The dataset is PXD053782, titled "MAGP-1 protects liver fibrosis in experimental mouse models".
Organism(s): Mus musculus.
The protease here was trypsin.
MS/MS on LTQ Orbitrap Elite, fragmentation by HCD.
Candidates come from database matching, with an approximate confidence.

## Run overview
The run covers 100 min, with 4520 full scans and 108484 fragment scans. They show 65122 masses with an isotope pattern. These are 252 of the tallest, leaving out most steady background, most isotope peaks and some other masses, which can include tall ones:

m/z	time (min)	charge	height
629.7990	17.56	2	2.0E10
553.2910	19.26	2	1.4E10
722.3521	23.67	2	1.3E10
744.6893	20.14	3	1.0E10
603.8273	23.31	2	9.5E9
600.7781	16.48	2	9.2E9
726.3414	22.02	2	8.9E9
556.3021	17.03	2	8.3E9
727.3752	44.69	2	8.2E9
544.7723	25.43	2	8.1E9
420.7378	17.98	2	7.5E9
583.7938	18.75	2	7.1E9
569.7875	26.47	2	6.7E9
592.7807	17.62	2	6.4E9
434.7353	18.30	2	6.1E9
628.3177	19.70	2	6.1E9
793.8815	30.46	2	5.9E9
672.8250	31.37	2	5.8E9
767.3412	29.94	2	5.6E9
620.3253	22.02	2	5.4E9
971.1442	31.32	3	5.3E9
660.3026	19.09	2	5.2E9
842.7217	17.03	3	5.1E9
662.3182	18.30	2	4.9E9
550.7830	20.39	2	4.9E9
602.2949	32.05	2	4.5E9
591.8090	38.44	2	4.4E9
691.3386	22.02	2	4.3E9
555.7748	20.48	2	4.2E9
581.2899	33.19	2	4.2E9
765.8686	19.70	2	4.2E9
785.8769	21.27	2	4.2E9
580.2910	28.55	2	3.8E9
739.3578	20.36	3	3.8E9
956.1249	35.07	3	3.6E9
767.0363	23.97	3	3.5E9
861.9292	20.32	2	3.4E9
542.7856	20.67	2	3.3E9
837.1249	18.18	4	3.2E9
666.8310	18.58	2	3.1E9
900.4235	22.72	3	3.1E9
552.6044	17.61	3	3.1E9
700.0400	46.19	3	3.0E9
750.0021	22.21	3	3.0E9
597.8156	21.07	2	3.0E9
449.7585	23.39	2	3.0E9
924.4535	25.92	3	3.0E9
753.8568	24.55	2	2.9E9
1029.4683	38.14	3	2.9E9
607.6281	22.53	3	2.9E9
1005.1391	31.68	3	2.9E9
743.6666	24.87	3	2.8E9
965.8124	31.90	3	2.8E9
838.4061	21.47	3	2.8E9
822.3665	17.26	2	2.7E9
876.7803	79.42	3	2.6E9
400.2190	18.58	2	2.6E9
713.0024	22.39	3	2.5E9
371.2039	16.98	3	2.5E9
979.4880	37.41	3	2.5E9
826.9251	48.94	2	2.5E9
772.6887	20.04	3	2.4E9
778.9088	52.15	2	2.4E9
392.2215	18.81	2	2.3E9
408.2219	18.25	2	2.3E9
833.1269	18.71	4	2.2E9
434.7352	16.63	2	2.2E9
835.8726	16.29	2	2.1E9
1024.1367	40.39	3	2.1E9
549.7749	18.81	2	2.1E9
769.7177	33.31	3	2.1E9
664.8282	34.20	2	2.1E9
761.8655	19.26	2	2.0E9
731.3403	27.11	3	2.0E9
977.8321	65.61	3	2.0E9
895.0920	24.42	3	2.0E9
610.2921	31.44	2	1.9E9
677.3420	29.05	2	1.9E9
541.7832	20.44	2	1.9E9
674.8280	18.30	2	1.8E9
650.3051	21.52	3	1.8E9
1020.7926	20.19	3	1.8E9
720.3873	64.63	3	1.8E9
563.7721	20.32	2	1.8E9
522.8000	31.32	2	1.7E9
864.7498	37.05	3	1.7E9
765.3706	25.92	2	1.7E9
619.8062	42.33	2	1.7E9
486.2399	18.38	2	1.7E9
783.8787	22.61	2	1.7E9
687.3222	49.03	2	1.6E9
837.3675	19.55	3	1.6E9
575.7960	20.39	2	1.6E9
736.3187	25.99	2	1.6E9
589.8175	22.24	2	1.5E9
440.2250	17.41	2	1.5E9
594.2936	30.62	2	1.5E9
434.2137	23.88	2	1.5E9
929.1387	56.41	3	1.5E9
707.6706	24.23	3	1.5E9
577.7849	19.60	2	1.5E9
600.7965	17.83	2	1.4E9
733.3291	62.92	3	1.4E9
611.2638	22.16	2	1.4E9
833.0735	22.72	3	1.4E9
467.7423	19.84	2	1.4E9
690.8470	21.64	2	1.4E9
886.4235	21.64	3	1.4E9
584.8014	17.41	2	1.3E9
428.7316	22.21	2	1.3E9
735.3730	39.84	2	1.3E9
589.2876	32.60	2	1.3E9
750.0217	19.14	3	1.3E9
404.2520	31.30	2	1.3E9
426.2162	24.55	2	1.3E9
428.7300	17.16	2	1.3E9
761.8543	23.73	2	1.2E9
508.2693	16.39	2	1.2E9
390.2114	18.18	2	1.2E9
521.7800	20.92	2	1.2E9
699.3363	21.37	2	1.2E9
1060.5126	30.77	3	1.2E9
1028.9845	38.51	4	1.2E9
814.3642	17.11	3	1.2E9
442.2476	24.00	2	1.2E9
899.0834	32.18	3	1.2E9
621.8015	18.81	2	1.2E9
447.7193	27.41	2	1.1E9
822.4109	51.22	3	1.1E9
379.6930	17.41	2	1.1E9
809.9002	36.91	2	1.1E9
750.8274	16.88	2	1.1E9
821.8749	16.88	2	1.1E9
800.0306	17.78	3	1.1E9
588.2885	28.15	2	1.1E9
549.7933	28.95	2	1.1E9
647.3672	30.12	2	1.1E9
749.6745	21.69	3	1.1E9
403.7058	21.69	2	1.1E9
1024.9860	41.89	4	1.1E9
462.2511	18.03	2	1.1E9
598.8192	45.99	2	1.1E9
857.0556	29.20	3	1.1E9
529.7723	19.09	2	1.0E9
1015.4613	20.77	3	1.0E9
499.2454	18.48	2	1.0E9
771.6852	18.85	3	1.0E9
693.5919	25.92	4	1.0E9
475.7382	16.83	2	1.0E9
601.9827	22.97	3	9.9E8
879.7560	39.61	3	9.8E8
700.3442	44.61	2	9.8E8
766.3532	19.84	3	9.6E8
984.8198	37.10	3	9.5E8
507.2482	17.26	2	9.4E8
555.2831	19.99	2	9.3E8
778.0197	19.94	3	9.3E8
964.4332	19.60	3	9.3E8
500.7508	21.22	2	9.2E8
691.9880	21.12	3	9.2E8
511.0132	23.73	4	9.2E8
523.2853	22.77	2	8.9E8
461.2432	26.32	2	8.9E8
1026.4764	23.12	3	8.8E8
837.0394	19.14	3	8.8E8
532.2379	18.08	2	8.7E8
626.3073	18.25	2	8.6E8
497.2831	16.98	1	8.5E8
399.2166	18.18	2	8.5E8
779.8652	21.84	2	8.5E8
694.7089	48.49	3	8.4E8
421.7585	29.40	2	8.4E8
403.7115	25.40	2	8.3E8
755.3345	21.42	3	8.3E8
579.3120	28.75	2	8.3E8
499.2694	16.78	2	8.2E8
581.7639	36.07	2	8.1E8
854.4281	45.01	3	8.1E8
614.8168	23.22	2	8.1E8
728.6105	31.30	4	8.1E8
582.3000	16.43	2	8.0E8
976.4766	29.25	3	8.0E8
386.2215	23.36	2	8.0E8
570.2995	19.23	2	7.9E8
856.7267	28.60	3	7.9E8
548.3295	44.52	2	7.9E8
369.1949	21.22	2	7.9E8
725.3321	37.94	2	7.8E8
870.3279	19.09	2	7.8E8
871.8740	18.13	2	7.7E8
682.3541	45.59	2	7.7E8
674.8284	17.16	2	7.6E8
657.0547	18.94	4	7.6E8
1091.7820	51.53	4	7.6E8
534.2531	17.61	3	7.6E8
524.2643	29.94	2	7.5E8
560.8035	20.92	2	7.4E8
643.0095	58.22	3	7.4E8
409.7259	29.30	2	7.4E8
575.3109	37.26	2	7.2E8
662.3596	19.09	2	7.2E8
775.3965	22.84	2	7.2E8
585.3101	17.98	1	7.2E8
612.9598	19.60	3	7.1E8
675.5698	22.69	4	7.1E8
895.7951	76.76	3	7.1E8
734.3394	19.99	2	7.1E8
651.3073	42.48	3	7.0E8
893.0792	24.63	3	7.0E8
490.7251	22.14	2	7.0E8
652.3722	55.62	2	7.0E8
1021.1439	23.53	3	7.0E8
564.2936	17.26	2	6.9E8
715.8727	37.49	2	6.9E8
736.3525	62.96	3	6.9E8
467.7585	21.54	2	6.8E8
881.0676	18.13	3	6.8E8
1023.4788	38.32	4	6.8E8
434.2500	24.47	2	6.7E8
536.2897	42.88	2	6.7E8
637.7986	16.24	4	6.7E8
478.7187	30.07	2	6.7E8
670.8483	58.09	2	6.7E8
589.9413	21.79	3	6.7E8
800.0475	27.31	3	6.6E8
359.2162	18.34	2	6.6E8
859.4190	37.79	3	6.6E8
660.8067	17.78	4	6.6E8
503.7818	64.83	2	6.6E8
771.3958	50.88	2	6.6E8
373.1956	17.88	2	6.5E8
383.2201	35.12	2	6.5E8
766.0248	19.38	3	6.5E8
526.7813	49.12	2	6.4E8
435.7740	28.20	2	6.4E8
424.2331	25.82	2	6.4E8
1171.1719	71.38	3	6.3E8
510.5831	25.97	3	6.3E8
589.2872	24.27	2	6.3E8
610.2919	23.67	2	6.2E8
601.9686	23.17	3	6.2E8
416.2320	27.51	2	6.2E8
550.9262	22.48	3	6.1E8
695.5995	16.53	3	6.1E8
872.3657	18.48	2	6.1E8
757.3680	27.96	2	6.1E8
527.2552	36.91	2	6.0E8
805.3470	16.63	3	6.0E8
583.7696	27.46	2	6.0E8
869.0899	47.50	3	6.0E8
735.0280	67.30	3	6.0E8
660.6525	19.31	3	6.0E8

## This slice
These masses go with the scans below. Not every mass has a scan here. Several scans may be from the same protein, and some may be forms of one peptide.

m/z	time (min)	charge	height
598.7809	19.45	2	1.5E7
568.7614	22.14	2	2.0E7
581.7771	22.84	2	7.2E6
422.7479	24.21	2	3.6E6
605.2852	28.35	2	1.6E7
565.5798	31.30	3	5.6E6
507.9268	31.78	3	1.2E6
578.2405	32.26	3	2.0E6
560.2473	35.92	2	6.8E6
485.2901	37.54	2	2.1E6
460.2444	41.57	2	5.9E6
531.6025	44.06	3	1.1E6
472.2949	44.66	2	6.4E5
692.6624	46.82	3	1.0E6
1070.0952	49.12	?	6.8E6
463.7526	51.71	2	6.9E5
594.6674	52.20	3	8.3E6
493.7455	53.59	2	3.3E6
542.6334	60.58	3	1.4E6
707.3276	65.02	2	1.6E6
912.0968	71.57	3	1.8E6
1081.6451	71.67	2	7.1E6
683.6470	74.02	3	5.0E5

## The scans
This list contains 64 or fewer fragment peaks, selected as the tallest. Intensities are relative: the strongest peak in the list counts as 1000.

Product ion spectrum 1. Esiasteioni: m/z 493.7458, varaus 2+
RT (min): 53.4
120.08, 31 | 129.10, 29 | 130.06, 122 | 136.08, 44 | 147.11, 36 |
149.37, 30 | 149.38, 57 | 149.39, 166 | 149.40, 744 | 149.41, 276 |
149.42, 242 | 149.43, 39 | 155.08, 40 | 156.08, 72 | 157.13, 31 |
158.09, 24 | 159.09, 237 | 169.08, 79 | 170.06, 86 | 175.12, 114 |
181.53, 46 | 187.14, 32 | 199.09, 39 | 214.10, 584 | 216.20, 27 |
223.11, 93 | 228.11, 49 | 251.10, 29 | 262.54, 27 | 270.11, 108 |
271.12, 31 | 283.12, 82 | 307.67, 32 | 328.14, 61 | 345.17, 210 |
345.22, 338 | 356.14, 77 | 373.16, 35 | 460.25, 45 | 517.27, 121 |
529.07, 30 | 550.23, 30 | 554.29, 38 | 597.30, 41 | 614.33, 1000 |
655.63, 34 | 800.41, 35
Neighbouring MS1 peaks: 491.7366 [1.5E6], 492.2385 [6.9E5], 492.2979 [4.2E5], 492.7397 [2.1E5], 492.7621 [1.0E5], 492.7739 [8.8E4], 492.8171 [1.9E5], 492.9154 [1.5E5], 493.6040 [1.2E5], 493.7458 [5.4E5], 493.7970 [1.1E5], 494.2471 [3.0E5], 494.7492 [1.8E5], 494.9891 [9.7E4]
Matched peaks:
- y1, 175.12
- y3, 345.22
- y4, 460.25
- y5, 517.27
- y6, 614.33
- y6++, 307.67
- y7, 800.41
- b2, 373.16
- y1-NH3, 158.09
- y6-NH3, 597.30
- a2, 345.17
- int. PGD, 270.11
- immonium W, 159.09
Matches:
- WWPGDLGR [firm]

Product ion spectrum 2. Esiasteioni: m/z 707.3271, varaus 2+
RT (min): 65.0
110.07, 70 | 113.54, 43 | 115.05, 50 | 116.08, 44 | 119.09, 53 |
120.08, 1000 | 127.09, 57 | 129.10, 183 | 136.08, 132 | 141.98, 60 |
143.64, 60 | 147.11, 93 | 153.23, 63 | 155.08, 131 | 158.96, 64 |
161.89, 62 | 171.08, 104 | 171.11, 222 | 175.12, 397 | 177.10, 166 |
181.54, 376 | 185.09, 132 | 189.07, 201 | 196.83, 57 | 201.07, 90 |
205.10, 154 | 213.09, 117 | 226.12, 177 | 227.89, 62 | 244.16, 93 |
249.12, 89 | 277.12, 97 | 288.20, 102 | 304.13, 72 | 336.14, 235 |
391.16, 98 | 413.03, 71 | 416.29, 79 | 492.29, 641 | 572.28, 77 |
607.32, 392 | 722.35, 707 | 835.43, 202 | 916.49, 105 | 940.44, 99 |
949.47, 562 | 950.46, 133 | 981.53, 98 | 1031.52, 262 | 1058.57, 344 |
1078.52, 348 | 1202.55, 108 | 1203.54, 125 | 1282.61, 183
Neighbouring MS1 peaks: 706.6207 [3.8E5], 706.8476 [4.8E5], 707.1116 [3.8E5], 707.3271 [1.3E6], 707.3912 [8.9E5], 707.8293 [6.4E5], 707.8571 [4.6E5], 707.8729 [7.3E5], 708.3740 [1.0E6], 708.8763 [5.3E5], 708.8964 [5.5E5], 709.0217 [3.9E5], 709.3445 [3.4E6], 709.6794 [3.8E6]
Matched peaks:
- y1, 175.12
- y2, 288.20
- y4, 492.29
- y5, 607.32
- y6, 722.35
- y7, 835.43
- y8, 949.47
- y9, 1078.52
- y11, 1282.61
- b2, 189.07
- b3, 336.14
- int. GF-CO, 177.10
- int. GF, 205.10
- int. FE-CO, 249.12
- int. FE, 277.12
- int. FEN, 391.16
- immonium F, 120.08
Matches:
- MGFENIDN[+0.9840]GFLR [firm]

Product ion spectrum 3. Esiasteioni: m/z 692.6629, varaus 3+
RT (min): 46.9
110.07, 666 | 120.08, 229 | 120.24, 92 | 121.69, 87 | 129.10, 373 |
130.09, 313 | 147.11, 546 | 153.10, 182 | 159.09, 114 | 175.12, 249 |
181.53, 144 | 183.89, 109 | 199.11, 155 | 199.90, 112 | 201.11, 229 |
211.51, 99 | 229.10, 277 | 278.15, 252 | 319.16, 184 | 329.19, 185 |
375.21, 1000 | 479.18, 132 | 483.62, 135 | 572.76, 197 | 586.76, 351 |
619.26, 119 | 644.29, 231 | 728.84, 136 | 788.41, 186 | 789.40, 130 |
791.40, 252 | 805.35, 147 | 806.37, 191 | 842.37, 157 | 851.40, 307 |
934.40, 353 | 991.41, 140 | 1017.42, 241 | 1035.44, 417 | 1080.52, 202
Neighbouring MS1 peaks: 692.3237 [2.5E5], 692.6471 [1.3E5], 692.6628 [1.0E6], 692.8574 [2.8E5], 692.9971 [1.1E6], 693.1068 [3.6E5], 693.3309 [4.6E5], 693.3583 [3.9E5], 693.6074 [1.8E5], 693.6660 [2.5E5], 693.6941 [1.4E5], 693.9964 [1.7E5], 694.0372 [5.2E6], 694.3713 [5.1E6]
Matched peaks:
- y1, 147.11
- y2, 278.15
- y3, 375.21
- y7, 791.40
- b7, 805.35
- b8, 934.40
- b9, 1035.44
- b10++, 586.76
- b15++, 851.40
- y1-H2O, 129.10
- y1-NH3, 130.09
- b9-H2O, 1017.42
- int. PM-CO, 201.11
- int. PM, 229.10
- immonium H, 110.07
- immonium F, 120.08
Matches:
- GDREAFEETHLTSLDPMK [good]

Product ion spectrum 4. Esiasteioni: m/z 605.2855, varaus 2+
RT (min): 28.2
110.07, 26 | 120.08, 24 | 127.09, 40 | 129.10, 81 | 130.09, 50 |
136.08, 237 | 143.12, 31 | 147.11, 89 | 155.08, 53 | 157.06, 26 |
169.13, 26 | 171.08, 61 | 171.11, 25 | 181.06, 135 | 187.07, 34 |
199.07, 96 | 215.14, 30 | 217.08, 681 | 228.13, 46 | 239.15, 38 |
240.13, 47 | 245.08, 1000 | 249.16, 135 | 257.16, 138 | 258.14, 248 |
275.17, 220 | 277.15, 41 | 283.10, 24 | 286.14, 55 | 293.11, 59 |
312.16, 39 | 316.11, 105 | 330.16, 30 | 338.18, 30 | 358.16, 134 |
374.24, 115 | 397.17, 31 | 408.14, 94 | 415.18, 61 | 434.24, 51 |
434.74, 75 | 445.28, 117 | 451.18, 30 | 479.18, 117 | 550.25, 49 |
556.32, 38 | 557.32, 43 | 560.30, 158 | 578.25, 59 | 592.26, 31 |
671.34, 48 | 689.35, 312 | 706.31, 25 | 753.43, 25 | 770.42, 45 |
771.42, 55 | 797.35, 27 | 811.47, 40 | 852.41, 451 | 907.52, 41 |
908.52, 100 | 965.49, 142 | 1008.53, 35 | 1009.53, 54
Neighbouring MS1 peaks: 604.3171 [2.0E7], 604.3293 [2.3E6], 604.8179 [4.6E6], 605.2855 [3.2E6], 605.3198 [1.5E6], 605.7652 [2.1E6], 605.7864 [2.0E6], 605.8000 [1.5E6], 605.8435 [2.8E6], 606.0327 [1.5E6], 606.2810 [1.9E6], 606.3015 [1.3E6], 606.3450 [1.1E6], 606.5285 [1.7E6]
Matched peaks:
- y1, 147.11
- y2, 275.17
- y3, 374.24
- y4, 445.28
- y5, 560.30
- y6, 689.35
- y7, 852.41
- y8, 965.49
- b2, 245.08
- b3, 358.16
- y1-H2O, 129.10
- y1-NH3, 130.09
- y2-H2O, 257.16
- y2-NH3, 258.14
- y6-H2O, 671.34
- a2, 217.08
- a3, 330.16
- int. AV-CO, 143.12
- int. AV, 171.11
- int. DA, 187.07
- int. VQ, 228.13
- int. LY-CO, 249.16
- int. LY, 277.15
- int. DAV, 286.14
- int. YE, 293.11
- int. EDA, 316.11
- int. YED, 408.14
- int. EDAV, 415.18
- int. YEDA, 479.18
- immonium Y, 136.08
Matches:
- DELYEDAVQK [firm]

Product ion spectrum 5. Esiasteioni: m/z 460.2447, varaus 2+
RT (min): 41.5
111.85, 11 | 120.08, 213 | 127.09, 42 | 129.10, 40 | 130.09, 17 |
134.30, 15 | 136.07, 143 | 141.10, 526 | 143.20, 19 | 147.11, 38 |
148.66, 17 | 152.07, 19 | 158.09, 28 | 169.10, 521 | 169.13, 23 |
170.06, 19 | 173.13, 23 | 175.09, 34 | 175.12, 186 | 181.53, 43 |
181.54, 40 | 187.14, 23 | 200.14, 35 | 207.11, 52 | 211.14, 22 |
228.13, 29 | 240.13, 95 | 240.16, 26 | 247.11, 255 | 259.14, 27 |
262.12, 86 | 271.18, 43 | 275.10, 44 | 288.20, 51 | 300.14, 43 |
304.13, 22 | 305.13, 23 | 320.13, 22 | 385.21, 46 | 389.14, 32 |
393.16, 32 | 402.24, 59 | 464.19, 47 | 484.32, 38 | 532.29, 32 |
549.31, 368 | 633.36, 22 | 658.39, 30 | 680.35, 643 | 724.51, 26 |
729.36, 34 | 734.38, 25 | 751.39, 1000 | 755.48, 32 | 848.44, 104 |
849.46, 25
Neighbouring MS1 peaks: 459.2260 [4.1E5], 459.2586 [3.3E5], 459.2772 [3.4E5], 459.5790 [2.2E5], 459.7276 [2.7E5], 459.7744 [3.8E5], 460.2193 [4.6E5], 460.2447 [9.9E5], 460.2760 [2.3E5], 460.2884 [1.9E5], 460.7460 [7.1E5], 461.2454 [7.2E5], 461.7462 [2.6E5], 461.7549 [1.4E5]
Matched peaks:
- y1, 175.12
- y2, 288.20
- y3, 402.24
- y4, 549.31
- y5, 680.35
- y6, 751.39
- y7, 848.44
- b2, 169.10
- b3, 240.13
- y1-NH3, 158.09
- y2-NH3, 271.18
- y3-NH3, 385.21
- y4-NH3, 532.29
- a2, 141.10
- int. NI-CO, 200.14
- int. NI, 228.13
- int. FN, 262.12
- int. PAM, 300.14
- int. MFN, 393.16
- int. AMFN, 464.19
- immonium F, 120.08
Matches:
- APAMFNIR [firm]

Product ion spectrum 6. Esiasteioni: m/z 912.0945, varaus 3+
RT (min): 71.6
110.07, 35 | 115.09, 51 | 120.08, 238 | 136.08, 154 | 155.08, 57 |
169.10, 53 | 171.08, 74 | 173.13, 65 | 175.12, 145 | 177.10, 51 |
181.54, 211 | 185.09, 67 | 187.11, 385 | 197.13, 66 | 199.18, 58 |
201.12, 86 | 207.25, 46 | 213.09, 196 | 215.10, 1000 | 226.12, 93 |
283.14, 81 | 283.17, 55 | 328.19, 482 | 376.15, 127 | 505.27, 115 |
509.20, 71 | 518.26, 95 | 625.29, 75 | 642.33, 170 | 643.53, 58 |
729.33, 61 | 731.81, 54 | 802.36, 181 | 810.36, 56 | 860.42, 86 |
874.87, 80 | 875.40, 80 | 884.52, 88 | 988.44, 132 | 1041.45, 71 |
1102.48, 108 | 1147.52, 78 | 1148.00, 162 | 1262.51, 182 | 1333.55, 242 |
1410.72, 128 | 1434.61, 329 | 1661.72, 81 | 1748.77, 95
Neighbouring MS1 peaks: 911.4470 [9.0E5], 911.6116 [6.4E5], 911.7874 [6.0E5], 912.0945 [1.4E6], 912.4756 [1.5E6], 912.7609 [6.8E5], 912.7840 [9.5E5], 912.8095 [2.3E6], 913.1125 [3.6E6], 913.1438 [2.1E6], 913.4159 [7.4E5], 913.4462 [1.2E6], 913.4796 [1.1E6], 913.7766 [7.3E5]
Matched peaks:
- y1, 175.12
- y5, 505.27
- y6, 642.33
- y7, 802.36
- y8, 988.44
- y9, 1102.48
- y10, 1262.51
- y11, 1333.55
- y12, 1434.61
- y14, 1661.72
- y15, 1748.77
- y15++, 874.87
- y18++, 1041.45
- y20++, 1147.52
- b2, 215.10
- b3, 328.19
- y6-NH3, 625.29
- a2, 187.11
- int. LS-CO, 173.13
- int. PD-CO, 185.09
- int. LS, 201.12
- int. PD, 213.09
- int. PDY, 376.15
- immonium H, 110.07
- immonium Y, 136.08
Matches:
- DVLLPDYGLSNLTAC[+57.0215]NWC[+57.0215]HGSSVR [firm]

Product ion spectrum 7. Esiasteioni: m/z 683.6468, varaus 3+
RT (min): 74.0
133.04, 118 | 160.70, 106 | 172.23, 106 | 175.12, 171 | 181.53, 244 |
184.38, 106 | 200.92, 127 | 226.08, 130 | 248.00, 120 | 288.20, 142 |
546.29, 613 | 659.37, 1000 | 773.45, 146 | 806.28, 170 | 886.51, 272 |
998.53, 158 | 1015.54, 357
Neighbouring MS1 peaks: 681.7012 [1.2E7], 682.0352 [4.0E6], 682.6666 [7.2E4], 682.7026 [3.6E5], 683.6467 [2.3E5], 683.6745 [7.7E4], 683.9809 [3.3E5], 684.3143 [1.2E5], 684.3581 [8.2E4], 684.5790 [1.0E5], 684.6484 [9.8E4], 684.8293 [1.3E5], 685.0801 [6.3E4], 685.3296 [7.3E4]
Matched peaks:
- y1, 175.12
- y2, 288.20
- y4, 546.29
- y5, 659.37
- y7, 886.51
- y8, 1015.54
- b6, 806.28
- y8-NH3, 998.53
- immonium C(cam), 133.04
Matches:
- LEC[+57.0215]C[+57.0215]ENEVENIIEEIR [good]

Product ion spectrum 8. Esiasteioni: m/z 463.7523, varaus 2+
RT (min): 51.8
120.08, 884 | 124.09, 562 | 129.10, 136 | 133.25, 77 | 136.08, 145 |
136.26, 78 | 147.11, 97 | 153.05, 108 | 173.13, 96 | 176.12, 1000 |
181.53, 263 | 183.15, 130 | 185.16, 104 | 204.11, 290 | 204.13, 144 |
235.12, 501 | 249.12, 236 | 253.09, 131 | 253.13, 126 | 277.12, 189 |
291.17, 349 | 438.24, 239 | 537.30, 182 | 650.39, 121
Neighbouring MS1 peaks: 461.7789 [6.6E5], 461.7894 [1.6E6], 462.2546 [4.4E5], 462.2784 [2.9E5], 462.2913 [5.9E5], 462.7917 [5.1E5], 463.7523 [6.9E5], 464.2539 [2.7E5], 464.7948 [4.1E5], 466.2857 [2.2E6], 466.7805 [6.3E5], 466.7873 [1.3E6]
Matched peaks:
- y1, 147.11
- y2, 204.13
- y3, 291.17
- y4, 438.24
- y5, 537.30
- y6, 650.39
- b2, 277.12
- y1-H2O, 129.10
- a2, 249.12
- immonium F, 120.08
Matches:
- FELVFSGK [firm]

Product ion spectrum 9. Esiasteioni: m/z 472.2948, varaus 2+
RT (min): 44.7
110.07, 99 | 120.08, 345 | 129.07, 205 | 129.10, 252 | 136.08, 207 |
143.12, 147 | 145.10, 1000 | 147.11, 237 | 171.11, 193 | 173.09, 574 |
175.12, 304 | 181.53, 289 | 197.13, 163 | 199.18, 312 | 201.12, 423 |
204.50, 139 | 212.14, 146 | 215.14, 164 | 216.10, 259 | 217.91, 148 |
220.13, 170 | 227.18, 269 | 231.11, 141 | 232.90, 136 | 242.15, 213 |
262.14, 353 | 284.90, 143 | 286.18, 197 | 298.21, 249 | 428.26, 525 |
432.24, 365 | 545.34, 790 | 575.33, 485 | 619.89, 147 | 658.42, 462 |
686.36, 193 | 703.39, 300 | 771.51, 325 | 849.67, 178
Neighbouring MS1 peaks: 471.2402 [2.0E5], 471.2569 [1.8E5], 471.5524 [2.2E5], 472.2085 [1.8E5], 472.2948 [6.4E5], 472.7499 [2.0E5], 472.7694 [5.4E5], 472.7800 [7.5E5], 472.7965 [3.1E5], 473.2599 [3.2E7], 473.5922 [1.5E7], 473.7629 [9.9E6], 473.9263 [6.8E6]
Matched peaks:
- y1, 147.11
- y2, 262.14
- y4, 432.24
- y5, 545.34
- y6, 658.42
- y7, 771.51
- b2, 173.09
- b3, 286.18
- y1-H2O, 129.10
- a2, 145.10
- int. ALL, 298.21
Matches:
- TALLIAVDK [firm]

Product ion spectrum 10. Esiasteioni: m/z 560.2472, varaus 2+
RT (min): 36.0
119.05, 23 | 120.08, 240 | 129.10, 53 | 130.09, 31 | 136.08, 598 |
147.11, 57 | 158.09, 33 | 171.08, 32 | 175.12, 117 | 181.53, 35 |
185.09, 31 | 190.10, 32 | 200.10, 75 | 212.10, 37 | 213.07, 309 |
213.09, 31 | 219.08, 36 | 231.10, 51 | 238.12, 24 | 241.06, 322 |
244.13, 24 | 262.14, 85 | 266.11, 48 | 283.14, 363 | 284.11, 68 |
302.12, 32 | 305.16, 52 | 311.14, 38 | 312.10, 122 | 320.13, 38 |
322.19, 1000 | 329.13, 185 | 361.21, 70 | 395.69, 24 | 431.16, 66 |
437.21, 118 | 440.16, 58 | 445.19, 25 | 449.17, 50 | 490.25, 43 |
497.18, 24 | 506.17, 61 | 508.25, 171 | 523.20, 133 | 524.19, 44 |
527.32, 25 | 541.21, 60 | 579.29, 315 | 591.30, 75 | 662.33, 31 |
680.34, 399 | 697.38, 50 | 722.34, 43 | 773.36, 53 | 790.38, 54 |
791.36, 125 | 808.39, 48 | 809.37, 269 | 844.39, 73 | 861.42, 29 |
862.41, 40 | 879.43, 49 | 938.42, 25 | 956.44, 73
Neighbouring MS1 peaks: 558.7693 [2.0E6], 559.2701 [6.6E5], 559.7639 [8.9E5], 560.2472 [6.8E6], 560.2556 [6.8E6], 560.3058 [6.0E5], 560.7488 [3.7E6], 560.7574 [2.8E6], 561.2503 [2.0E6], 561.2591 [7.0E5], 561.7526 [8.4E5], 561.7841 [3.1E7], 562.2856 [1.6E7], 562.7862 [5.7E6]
Matched peaks:
- y1, 175.12
- y2, 322.19
- y3, 437.21
- y4, 508.25
- y5, 579.29
- y6, 680.34
- y7, 808.39
- y8, 879.43
- b2, 241.06
- b3, 312.10
- b4, 440.16
- b5, 541.21
- y1-NH3, 158.09
- y2-NH3, 305.16
- y6-H2O, 662.33
- y7-H2O, 790.38
- y7-NH3, 791.36
- y7-H2O++, 395.69
- y8-H2O, 861.42
- b5-H2O, 523.20
- a2, 213.07
- a3, 284.11
- int. AQ, 200.10
- int. TAA, 244.13
- immonium F, 120.08
Matches:
- C[+39.9949]PAQTAADFR [fair]

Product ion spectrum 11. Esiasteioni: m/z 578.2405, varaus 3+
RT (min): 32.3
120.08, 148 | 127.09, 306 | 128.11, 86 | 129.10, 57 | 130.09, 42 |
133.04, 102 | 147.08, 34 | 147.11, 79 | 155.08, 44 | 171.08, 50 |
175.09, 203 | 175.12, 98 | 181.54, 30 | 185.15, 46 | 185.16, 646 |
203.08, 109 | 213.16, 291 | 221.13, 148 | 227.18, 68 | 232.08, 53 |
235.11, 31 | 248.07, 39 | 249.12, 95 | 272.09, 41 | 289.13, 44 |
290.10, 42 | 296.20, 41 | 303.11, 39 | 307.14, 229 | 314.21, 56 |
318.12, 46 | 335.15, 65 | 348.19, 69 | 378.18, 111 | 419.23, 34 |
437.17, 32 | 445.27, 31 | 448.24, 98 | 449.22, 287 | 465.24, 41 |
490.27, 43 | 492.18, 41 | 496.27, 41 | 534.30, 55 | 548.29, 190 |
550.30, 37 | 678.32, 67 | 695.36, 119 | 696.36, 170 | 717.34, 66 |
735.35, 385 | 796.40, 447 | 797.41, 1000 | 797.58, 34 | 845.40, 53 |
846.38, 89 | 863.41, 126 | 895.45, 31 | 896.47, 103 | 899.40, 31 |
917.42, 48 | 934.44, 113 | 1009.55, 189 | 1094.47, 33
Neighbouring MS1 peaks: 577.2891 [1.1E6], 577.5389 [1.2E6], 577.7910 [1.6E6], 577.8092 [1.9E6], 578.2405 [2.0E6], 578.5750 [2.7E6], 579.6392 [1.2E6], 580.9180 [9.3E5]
Matched peaks:
- y1, 175.12
- y2, 335.15
- y3, 448.24
- y5, 678.32
- y6, 735.35
- y7, 863.41
- y8, 934.44
- y9, 1094.47
- b2, 203.08
- b5, 492.18
- y2-NH3, 318.12
- y6-H2O, 717.34
- y7-H2O, 845.40
- y7-NH3, 846.38
- y8-NH3, 917.42
- a2, 175.09
- int. SSD-H2O, 272.09
- int. SSD, 290.10
- immonium F, 120.08
- immonium C(cam), 133.04
Matches:
- AMSSDFC[+57.0215]AQGTEIC[+57.0215]R [firm]

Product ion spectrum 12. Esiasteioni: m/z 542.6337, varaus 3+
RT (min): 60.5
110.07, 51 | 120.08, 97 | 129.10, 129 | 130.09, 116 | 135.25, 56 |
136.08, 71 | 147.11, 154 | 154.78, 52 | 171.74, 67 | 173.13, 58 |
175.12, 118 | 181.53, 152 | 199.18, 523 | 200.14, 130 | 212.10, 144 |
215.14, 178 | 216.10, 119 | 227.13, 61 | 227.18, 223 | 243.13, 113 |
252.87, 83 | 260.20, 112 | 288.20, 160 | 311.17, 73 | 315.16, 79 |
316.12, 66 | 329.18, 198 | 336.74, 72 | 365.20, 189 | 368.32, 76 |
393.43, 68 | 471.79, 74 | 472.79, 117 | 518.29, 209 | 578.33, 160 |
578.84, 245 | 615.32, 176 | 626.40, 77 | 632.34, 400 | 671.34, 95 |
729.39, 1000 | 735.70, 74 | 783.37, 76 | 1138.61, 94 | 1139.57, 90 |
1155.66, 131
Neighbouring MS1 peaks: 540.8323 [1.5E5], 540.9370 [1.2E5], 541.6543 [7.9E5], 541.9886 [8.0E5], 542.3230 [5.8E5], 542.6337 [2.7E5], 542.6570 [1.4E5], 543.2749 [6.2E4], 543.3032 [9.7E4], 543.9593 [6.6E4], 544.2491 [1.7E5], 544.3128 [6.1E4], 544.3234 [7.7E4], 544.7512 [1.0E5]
Matched peaks:
- y1, 175.12
- y2, 288.20
- y4, 518.29
- y5, 632.34
- y6, 729.39
- y6++, 365.20
- b2, 215.14
- b3, 329.18
- y5-NH3, 615.32
- b3-H2O, 311.17
Matches:
- LTNILDGGIPNTELR [firm]

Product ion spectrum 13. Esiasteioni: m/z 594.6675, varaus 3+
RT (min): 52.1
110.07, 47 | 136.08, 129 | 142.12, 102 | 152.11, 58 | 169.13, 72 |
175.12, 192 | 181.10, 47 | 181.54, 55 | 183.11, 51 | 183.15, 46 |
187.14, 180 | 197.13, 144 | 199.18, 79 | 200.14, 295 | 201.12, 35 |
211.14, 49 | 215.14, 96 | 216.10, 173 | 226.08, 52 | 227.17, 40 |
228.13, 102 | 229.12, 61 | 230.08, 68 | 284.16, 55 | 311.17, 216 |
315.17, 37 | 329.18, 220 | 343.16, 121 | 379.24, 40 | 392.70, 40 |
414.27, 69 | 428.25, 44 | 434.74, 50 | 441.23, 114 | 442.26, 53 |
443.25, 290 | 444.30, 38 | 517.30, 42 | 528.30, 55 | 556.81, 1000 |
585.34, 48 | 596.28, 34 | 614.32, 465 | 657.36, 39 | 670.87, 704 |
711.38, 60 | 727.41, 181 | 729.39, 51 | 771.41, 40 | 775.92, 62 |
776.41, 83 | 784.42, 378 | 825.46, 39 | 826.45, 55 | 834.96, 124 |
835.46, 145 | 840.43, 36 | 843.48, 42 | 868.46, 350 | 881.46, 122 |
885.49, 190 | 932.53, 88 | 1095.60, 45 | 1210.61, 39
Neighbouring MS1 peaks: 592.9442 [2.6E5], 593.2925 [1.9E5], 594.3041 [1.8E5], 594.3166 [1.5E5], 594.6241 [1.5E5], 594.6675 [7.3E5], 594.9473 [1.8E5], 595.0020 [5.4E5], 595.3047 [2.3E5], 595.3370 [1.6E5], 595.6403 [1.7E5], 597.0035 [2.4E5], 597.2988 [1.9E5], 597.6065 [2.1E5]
Against scan 12, this peptide measures about 156.10 Da heavier. Shared peaks include that scan's b2, b3 and y1. Shifted by that mass, divided by the ion's charge: scan 12's y2 to 444.30 (y3 here), y6 to 885.49 (y7 here), y6++ to 443.25 (y7++ here).
Matched peaks:
- y1, 175.12
- y3, 444.30
- y7, 885.49
- y7++, 443.25
- y9++, 528.30
- y10++, 556.81
- y11++, 614.32
- y12++, 670.87
- y15++, 834.96
- b2, 215.14
- b3, 329.18
- b4, 442.26
- b8, 784.42
- y6-NH3, 771.41
- y7-NH3, 868.46
- y7-NH3++, 434.74
- y11-NH3, 1210.61
- y14-NH3++, 775.92
- b2-H2O, 197.13
- b3-H2O, 311.17
- a2, 187.14
- a4, 414.27
- int. IP-CO, 183.15
- int. IL-CO, 199.18
- int. NI-CO, 200.14
- int. LD-CO, 201.12
- int. IP, 211.14
- int. TN, 216.10
- int. IL, 227.17
- int. NI, 228.13
- int. LD, 229.12
- int. DGG, 230.08
- int. LDGG, 343.16
- int. PNTELR, 711.38
- y14-NH3++ 13C, 776.41
- y15++ 13C, 835.46
Matches:
- LTNILDGGIPNTELRR [firm]

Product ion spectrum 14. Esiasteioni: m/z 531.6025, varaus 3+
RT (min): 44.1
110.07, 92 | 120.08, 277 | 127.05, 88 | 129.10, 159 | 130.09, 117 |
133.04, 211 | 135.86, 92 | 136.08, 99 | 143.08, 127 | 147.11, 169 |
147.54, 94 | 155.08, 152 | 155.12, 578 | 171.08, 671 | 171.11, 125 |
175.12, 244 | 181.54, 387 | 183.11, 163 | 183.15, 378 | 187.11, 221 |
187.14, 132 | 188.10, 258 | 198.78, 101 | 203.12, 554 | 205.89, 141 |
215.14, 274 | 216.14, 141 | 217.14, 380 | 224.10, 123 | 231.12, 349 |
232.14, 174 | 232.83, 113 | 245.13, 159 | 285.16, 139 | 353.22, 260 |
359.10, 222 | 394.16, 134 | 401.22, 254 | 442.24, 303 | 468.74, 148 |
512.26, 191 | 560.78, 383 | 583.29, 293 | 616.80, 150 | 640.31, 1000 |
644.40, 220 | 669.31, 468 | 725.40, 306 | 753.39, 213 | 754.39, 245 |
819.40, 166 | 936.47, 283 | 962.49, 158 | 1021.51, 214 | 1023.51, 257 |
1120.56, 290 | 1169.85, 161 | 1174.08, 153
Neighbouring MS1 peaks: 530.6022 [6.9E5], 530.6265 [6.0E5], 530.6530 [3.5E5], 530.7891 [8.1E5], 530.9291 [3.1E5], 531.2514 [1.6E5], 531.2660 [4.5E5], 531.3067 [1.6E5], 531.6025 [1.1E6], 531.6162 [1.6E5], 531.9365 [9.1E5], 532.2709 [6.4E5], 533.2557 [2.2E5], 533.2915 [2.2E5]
Matched peaks:
- y1, 175.12
- y3, 401.22
- y5, 669.31
- y8, 936.47
- y8++, 468.74
- y9, 1023.51
- y9++, 512.26
- y10, 1120.56
- y10++, 560.78
- b2, 231.12
- a2, 203.12
- immonium H, 110.07
Matches:
- VMIEPSGPIHMPER [firm]

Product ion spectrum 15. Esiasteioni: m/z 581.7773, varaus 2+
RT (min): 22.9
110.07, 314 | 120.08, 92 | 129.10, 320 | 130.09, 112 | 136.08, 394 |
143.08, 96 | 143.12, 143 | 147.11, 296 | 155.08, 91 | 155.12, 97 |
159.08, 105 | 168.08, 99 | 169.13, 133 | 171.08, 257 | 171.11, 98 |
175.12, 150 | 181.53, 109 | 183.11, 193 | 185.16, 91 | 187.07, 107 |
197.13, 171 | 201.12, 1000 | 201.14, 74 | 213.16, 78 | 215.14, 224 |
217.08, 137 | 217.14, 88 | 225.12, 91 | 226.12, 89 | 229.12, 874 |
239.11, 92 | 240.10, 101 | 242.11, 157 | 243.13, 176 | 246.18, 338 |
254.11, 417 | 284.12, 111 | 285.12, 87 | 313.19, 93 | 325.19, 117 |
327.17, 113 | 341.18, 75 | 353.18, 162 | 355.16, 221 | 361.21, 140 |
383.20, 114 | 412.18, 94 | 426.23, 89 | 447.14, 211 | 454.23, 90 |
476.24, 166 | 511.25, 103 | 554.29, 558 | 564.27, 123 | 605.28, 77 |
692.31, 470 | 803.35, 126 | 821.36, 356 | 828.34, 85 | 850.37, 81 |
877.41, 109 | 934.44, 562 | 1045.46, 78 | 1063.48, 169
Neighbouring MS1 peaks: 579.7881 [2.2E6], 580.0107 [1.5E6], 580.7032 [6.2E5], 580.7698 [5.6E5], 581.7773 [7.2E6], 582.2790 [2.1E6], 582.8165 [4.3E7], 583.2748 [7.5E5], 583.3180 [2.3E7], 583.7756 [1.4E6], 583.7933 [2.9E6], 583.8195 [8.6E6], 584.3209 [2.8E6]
Matched peaks:
- y1, 147.11
- y2, 246.18
- y3, 361.21
- y4, 476.24
- y5, 605.28
- y6, 692.31
- y7, 821.36
- y8, 934.44
- y9, 1063.48
- b2, 229.12
- y1-H2O, 129.10
- y1-NH3, 130.09
- y7-H2O, 803.35
- y9-H2O, 1045.46
- a2, 201.12
- int. SEDD, 447.14
Matches:
- VELESEDDVK [firm]

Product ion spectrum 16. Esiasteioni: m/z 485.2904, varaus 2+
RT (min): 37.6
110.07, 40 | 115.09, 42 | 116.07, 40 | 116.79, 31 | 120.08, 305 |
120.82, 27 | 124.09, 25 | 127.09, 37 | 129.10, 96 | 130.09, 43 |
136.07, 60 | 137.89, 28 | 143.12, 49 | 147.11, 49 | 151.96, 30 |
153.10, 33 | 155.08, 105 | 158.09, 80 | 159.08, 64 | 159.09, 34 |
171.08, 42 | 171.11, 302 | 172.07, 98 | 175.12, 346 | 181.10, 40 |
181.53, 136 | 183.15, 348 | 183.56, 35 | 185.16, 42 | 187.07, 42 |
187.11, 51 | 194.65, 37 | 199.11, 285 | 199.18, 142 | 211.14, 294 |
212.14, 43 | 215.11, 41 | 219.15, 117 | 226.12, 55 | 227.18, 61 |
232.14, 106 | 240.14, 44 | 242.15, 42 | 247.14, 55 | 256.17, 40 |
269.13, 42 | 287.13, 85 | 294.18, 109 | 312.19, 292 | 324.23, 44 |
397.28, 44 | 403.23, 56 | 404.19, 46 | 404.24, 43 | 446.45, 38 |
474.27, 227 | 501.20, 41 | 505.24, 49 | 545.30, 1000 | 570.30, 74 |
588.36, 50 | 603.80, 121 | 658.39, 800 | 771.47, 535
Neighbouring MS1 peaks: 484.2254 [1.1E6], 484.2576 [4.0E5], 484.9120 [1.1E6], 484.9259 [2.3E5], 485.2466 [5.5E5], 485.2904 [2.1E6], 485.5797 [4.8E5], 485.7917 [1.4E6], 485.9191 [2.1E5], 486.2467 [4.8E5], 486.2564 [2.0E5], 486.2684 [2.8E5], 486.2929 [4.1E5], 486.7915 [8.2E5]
Matched peaks:
- y1, 175.12
- y3, 403.23
- y4, 474.27
- y5, 545.30
- y6, 658.39
- y7, 771.47
- b2, 199.11
- b3, 312.19
- y1-NH3, 158.09
- y2-NH3, 287.13
- b2-H2O, 181.10
- b3-H2O, 294.18
- a2, 171.11
- int. PL-CO, 183.15
- int. LI-CO, 199.18
- int. PL, 211.14
- int. LI, 227.18
- int. AAV, 242.15
- int. IAA, 256.17
- int. PLI, 324.23
Matches:
- TPLIAAVER [firm]

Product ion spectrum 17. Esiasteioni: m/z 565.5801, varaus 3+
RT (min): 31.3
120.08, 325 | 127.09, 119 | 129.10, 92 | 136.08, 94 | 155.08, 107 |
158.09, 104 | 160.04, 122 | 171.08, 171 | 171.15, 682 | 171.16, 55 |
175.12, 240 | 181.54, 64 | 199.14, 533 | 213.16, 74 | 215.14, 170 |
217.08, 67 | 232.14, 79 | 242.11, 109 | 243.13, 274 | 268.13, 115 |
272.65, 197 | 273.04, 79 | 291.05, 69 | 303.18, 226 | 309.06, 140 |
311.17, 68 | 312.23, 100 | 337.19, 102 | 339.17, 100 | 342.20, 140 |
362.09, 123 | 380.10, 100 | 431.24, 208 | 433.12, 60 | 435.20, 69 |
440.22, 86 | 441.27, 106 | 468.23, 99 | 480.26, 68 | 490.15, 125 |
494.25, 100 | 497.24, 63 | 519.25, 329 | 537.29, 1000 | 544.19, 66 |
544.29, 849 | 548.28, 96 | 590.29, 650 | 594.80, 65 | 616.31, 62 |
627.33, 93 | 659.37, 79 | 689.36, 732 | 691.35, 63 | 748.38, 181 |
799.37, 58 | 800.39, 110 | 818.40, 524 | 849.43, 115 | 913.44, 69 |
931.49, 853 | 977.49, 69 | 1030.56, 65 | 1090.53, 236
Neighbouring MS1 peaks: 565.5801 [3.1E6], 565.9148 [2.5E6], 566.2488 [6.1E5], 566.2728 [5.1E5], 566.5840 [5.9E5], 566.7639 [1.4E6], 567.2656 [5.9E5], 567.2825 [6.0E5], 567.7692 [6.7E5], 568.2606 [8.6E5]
Matched peaks: no ion series assigned
Matches: unknown
Seems to contain ions of: VVLEVASEAGR [z=2] - y1 175.12, b2 199.14, y2 232.14, y3 303.18, b3 312.23, b4 441.27, y5 519.25, y6 590.29, y7 689.36, y8 818.40, y9 931.49, y10 1030.56

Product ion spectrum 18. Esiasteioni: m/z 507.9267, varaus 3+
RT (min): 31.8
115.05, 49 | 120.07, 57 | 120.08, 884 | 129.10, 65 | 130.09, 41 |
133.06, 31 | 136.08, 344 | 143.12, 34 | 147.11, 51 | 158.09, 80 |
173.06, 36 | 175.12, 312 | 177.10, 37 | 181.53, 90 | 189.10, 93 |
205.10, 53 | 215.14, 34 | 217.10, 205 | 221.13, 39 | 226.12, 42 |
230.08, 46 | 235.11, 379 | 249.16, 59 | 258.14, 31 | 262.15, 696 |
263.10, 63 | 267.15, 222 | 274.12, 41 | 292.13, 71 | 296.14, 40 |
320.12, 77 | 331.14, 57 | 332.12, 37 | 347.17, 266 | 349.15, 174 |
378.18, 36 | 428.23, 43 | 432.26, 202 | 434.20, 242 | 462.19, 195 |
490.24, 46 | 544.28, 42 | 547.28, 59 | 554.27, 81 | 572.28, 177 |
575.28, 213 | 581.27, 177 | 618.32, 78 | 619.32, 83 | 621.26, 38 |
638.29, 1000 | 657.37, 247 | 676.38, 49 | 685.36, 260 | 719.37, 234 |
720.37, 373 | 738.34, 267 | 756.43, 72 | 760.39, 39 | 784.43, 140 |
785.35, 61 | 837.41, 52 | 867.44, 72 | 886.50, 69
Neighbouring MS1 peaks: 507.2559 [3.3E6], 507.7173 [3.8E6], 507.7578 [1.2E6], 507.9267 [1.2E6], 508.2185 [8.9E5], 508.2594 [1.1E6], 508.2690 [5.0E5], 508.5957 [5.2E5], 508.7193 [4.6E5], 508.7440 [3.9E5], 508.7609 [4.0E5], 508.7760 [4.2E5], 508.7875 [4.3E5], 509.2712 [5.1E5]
Matched peaks:
- y1, 175.12
- y3, 347.17
- y4, 462.19
- y5, 575.28
- y6, 738.34
- y7, 837.41
- b4, 428.23
- b6, 572.28
- b7, 685.36
- b8, 784.43
- y1-NH3, 158.09
- b2-NH3++, 120.08
- b6-H2O, 554.27
- a6, 544.28
- a7, 657.37
- int. GDG, 230.08
- int. GSI, 258.14
- immonium Y, 136.08
Matches:
- VRGDGSIVYLDGDR [firm]
Further peaks fit a co-eluting peptide: FFTADTGVR [z=2] - y4 432.26, y5 547.28, y6 618.32, y7 719.37

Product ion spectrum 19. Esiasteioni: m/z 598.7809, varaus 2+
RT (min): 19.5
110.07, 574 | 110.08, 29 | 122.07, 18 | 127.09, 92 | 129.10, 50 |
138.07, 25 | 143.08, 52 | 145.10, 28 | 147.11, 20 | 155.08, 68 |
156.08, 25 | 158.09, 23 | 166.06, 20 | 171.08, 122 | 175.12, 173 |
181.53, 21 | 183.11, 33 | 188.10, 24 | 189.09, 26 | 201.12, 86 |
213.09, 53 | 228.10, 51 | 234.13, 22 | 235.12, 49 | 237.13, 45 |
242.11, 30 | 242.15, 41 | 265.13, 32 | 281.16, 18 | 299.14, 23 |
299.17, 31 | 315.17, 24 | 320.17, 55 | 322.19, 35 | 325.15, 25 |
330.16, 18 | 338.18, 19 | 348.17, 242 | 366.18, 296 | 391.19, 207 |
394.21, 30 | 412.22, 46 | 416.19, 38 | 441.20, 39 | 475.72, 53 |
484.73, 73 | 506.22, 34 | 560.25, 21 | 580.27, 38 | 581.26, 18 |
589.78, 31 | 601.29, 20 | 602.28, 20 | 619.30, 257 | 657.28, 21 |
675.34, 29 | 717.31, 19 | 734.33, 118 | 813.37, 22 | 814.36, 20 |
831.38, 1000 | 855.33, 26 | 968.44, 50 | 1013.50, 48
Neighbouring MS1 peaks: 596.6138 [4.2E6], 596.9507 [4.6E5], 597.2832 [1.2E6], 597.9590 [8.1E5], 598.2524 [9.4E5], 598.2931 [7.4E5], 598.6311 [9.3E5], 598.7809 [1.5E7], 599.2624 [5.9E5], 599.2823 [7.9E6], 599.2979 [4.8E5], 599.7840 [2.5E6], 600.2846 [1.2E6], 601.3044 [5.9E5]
Matched peaks:
- y1, 175.12
- y3, 391.19
- y4, 506.22
- y5, 619.30
- y6, 734.33
- y7, 831.38
- y7++, 416.19
- y8, 968.44
- y8++, 484.73
- b3, 366.18
- y1-NH3, 158.09
- y5-H2O, 601.29
- y5-NH3, 602.28
- y7-H2O, 813.37
- y7-NH3, 814.36
- y8-H2O++, 475.72
- b3-H2O, 348.17
- b5-H2O, 560.25
- a2, 201.12
- a3, 338.18
- prec-H2O++, 589.78
- int. PD, 213.09
- int. HP, 235.12
- int. VH, 237.13
- int. PDID, 441.20
- immonium H, 110.07
Matches:
- EVHPDIDSER [firm]

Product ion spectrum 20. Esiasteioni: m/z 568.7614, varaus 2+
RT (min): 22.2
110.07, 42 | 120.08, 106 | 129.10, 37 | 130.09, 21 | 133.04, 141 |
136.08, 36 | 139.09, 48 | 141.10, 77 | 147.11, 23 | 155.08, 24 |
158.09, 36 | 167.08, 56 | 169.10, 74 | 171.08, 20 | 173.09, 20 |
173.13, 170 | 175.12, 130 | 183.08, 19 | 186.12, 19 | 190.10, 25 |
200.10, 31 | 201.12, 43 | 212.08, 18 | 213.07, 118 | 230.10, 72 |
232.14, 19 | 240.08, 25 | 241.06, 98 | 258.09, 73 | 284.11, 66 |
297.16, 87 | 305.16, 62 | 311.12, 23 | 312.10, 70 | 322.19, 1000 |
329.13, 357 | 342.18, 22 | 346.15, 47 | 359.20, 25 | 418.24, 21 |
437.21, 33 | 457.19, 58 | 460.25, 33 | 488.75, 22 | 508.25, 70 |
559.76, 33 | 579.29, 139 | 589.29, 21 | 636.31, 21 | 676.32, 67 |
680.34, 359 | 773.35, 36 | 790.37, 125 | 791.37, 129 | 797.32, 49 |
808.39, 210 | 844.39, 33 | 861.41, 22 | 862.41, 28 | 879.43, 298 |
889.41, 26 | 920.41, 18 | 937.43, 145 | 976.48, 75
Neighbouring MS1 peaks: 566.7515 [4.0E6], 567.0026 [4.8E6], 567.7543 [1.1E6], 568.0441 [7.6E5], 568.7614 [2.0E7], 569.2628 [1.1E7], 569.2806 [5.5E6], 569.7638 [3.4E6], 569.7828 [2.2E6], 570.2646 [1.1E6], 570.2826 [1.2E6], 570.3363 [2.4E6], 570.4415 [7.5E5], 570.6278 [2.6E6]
Matched peaks:
- y1, 175.12
- y2, 322.19
- y3, 437.21
- y4, 508.25
- y5, 579.29
- y6, 680.34
- y7, 808.39
- y8, 879.43
- y9, 976.48
- y9++, 488.75
- b2, 258.09
- b3, 329.13
- b4, 457.19
- y1-NH3, 158.09
- y2-NH3, 305.16
- y7-NH3, 791.37
- y8-H2O, 861.41
- y8-NH3, 862.41
- b2-H2O, 240.08
- b3-H2O, 311.12
- b8-H2O, 797.32
- a1, 133.04
- a2, 230.10
- prec-H2O++, 559.76
- int. PA-CO, 141.10
- int. TA-H2O, 155.08
- int. PA, 169.10
- int. TA, 173.09
- int. AQ, 200.10
- int. PAQ, 297.16
- immonium F, 120.08
Matches:
- C[+57.0215]PAQTAADFR [firm]
Further peaks fit a co-eluting peptide: TVFNSETPSR [z=2] - b2 201.12, y3 359.20, y4 460.25, y5 589.29, y6 676.32, y8 937.43

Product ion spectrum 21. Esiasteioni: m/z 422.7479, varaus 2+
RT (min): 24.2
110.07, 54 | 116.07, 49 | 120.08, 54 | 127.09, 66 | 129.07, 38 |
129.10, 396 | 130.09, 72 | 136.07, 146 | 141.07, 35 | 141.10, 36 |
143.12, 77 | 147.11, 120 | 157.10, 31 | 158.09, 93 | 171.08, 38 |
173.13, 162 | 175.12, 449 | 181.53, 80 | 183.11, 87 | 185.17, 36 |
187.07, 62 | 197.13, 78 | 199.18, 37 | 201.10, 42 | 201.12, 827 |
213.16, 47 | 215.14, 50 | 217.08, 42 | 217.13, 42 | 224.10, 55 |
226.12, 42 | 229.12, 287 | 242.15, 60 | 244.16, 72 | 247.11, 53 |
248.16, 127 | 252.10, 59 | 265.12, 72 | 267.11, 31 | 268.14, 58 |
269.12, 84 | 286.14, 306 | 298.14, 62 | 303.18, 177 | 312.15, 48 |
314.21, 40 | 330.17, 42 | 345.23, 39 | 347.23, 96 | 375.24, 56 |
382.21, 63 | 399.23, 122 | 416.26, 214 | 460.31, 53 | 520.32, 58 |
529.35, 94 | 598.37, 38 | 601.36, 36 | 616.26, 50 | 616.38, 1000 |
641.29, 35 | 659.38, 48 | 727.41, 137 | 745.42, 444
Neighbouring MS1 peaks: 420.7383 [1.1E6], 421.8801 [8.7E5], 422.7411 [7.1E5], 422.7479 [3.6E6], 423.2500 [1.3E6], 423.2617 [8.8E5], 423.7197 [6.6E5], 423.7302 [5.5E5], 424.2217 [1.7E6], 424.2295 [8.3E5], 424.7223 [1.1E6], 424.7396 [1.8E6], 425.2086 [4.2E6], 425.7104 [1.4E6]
Matched peaks:
- y1, 175.12
- y2, 303.18
- y3, 416.26
- y4, 529.35
- y5, 616.38
- y6, 745.42
- b2, 229.12
- y1-NH3, 158.09
- y3-NH3, 399.23
- y5-H2O, 598.37
- y6-H2O, 727.41
- b3-H2O, 298.14
- a2, 201.12
- int. ES, 217.08
- int. IQ, 242.15
- int. ESL-H2O, 312.15
- int. SLI, 314.21
- int. ESL, 330.17
Matches:
- VESLIQR [firm]

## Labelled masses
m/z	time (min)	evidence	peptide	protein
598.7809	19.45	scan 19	EVHPDIDSER	Acox2
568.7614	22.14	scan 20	C[+57.0215]PAQTAADFR	Acox2
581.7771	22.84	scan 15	VELESEDDVK	Hnrnpf
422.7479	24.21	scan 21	VESLIQR	Acox2
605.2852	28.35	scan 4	DELYEDAVQK	Acox2
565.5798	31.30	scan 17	unknown	-
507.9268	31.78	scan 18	VRGDGSIVYLDGDR	Vcpip1
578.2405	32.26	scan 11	AMSSDFC[+57.0215]AQGTEIC[+57.0215]R	Acox2
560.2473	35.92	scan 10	C[+39.9949]PAQTAADFR (uncertain)	Acox2, if the peptide is right
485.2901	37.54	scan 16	TPLIAAVER	Rnasel
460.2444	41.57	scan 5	APAMFNIR	Rps3a
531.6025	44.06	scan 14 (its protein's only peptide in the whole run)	VMIEPSGPIHMPER	Npnt (rests on one peptide)
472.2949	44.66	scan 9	TALLIAVDK	Rnasel
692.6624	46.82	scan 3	GDREAFEETHLTSLDPMK	Pnpo
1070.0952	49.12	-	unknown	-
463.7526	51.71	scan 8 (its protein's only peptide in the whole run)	FELVFSGK	Plekhm1 (rests on one peptide)
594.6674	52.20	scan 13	LTNILDGGIPNTELRR	Acox2
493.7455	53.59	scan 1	WWPGDLGR	Acox2
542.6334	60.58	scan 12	LTNILDGGIPNTELR	Acox2
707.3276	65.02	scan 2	MGFENIDN[+0.9840]GFLR	Acox2
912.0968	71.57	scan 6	DVLLPDYGLSNLTAC[+57.0215]NWC[+57.0215]HGSSVR	Vcpip1
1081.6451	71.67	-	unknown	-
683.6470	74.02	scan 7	LEC[+57.0215]C[+57.0215]ENEVENIIEEIR	Nub1

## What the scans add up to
- Scans 1, 2, 4, 11, 12, 13, 19, 20 and 21: 9 peptides of Peroxisomal acyl-coenzyme A oxidase 2 (Acox2, Q9QXD1). These scans cover residues 17-26, 36-51, 53-59, 74-83, 190-197, 245-256, 395-409 and 485-494 of its 681 residues. Scan 10 may belong here too.
- Scans 6 and 18: 2 peptides of Deubiquitinating protein VCPIP1 (Vcpip1, Q8CDG3). These scans cover residues 523-546 and 548-561 of its 1220 residues.
- Scans 9 and 16: 2 peptides of 2-5A-dependent ribonuclease (Rnasel, Q05921). These scans cover residues 241-249 and 275-283 of its 735 residues.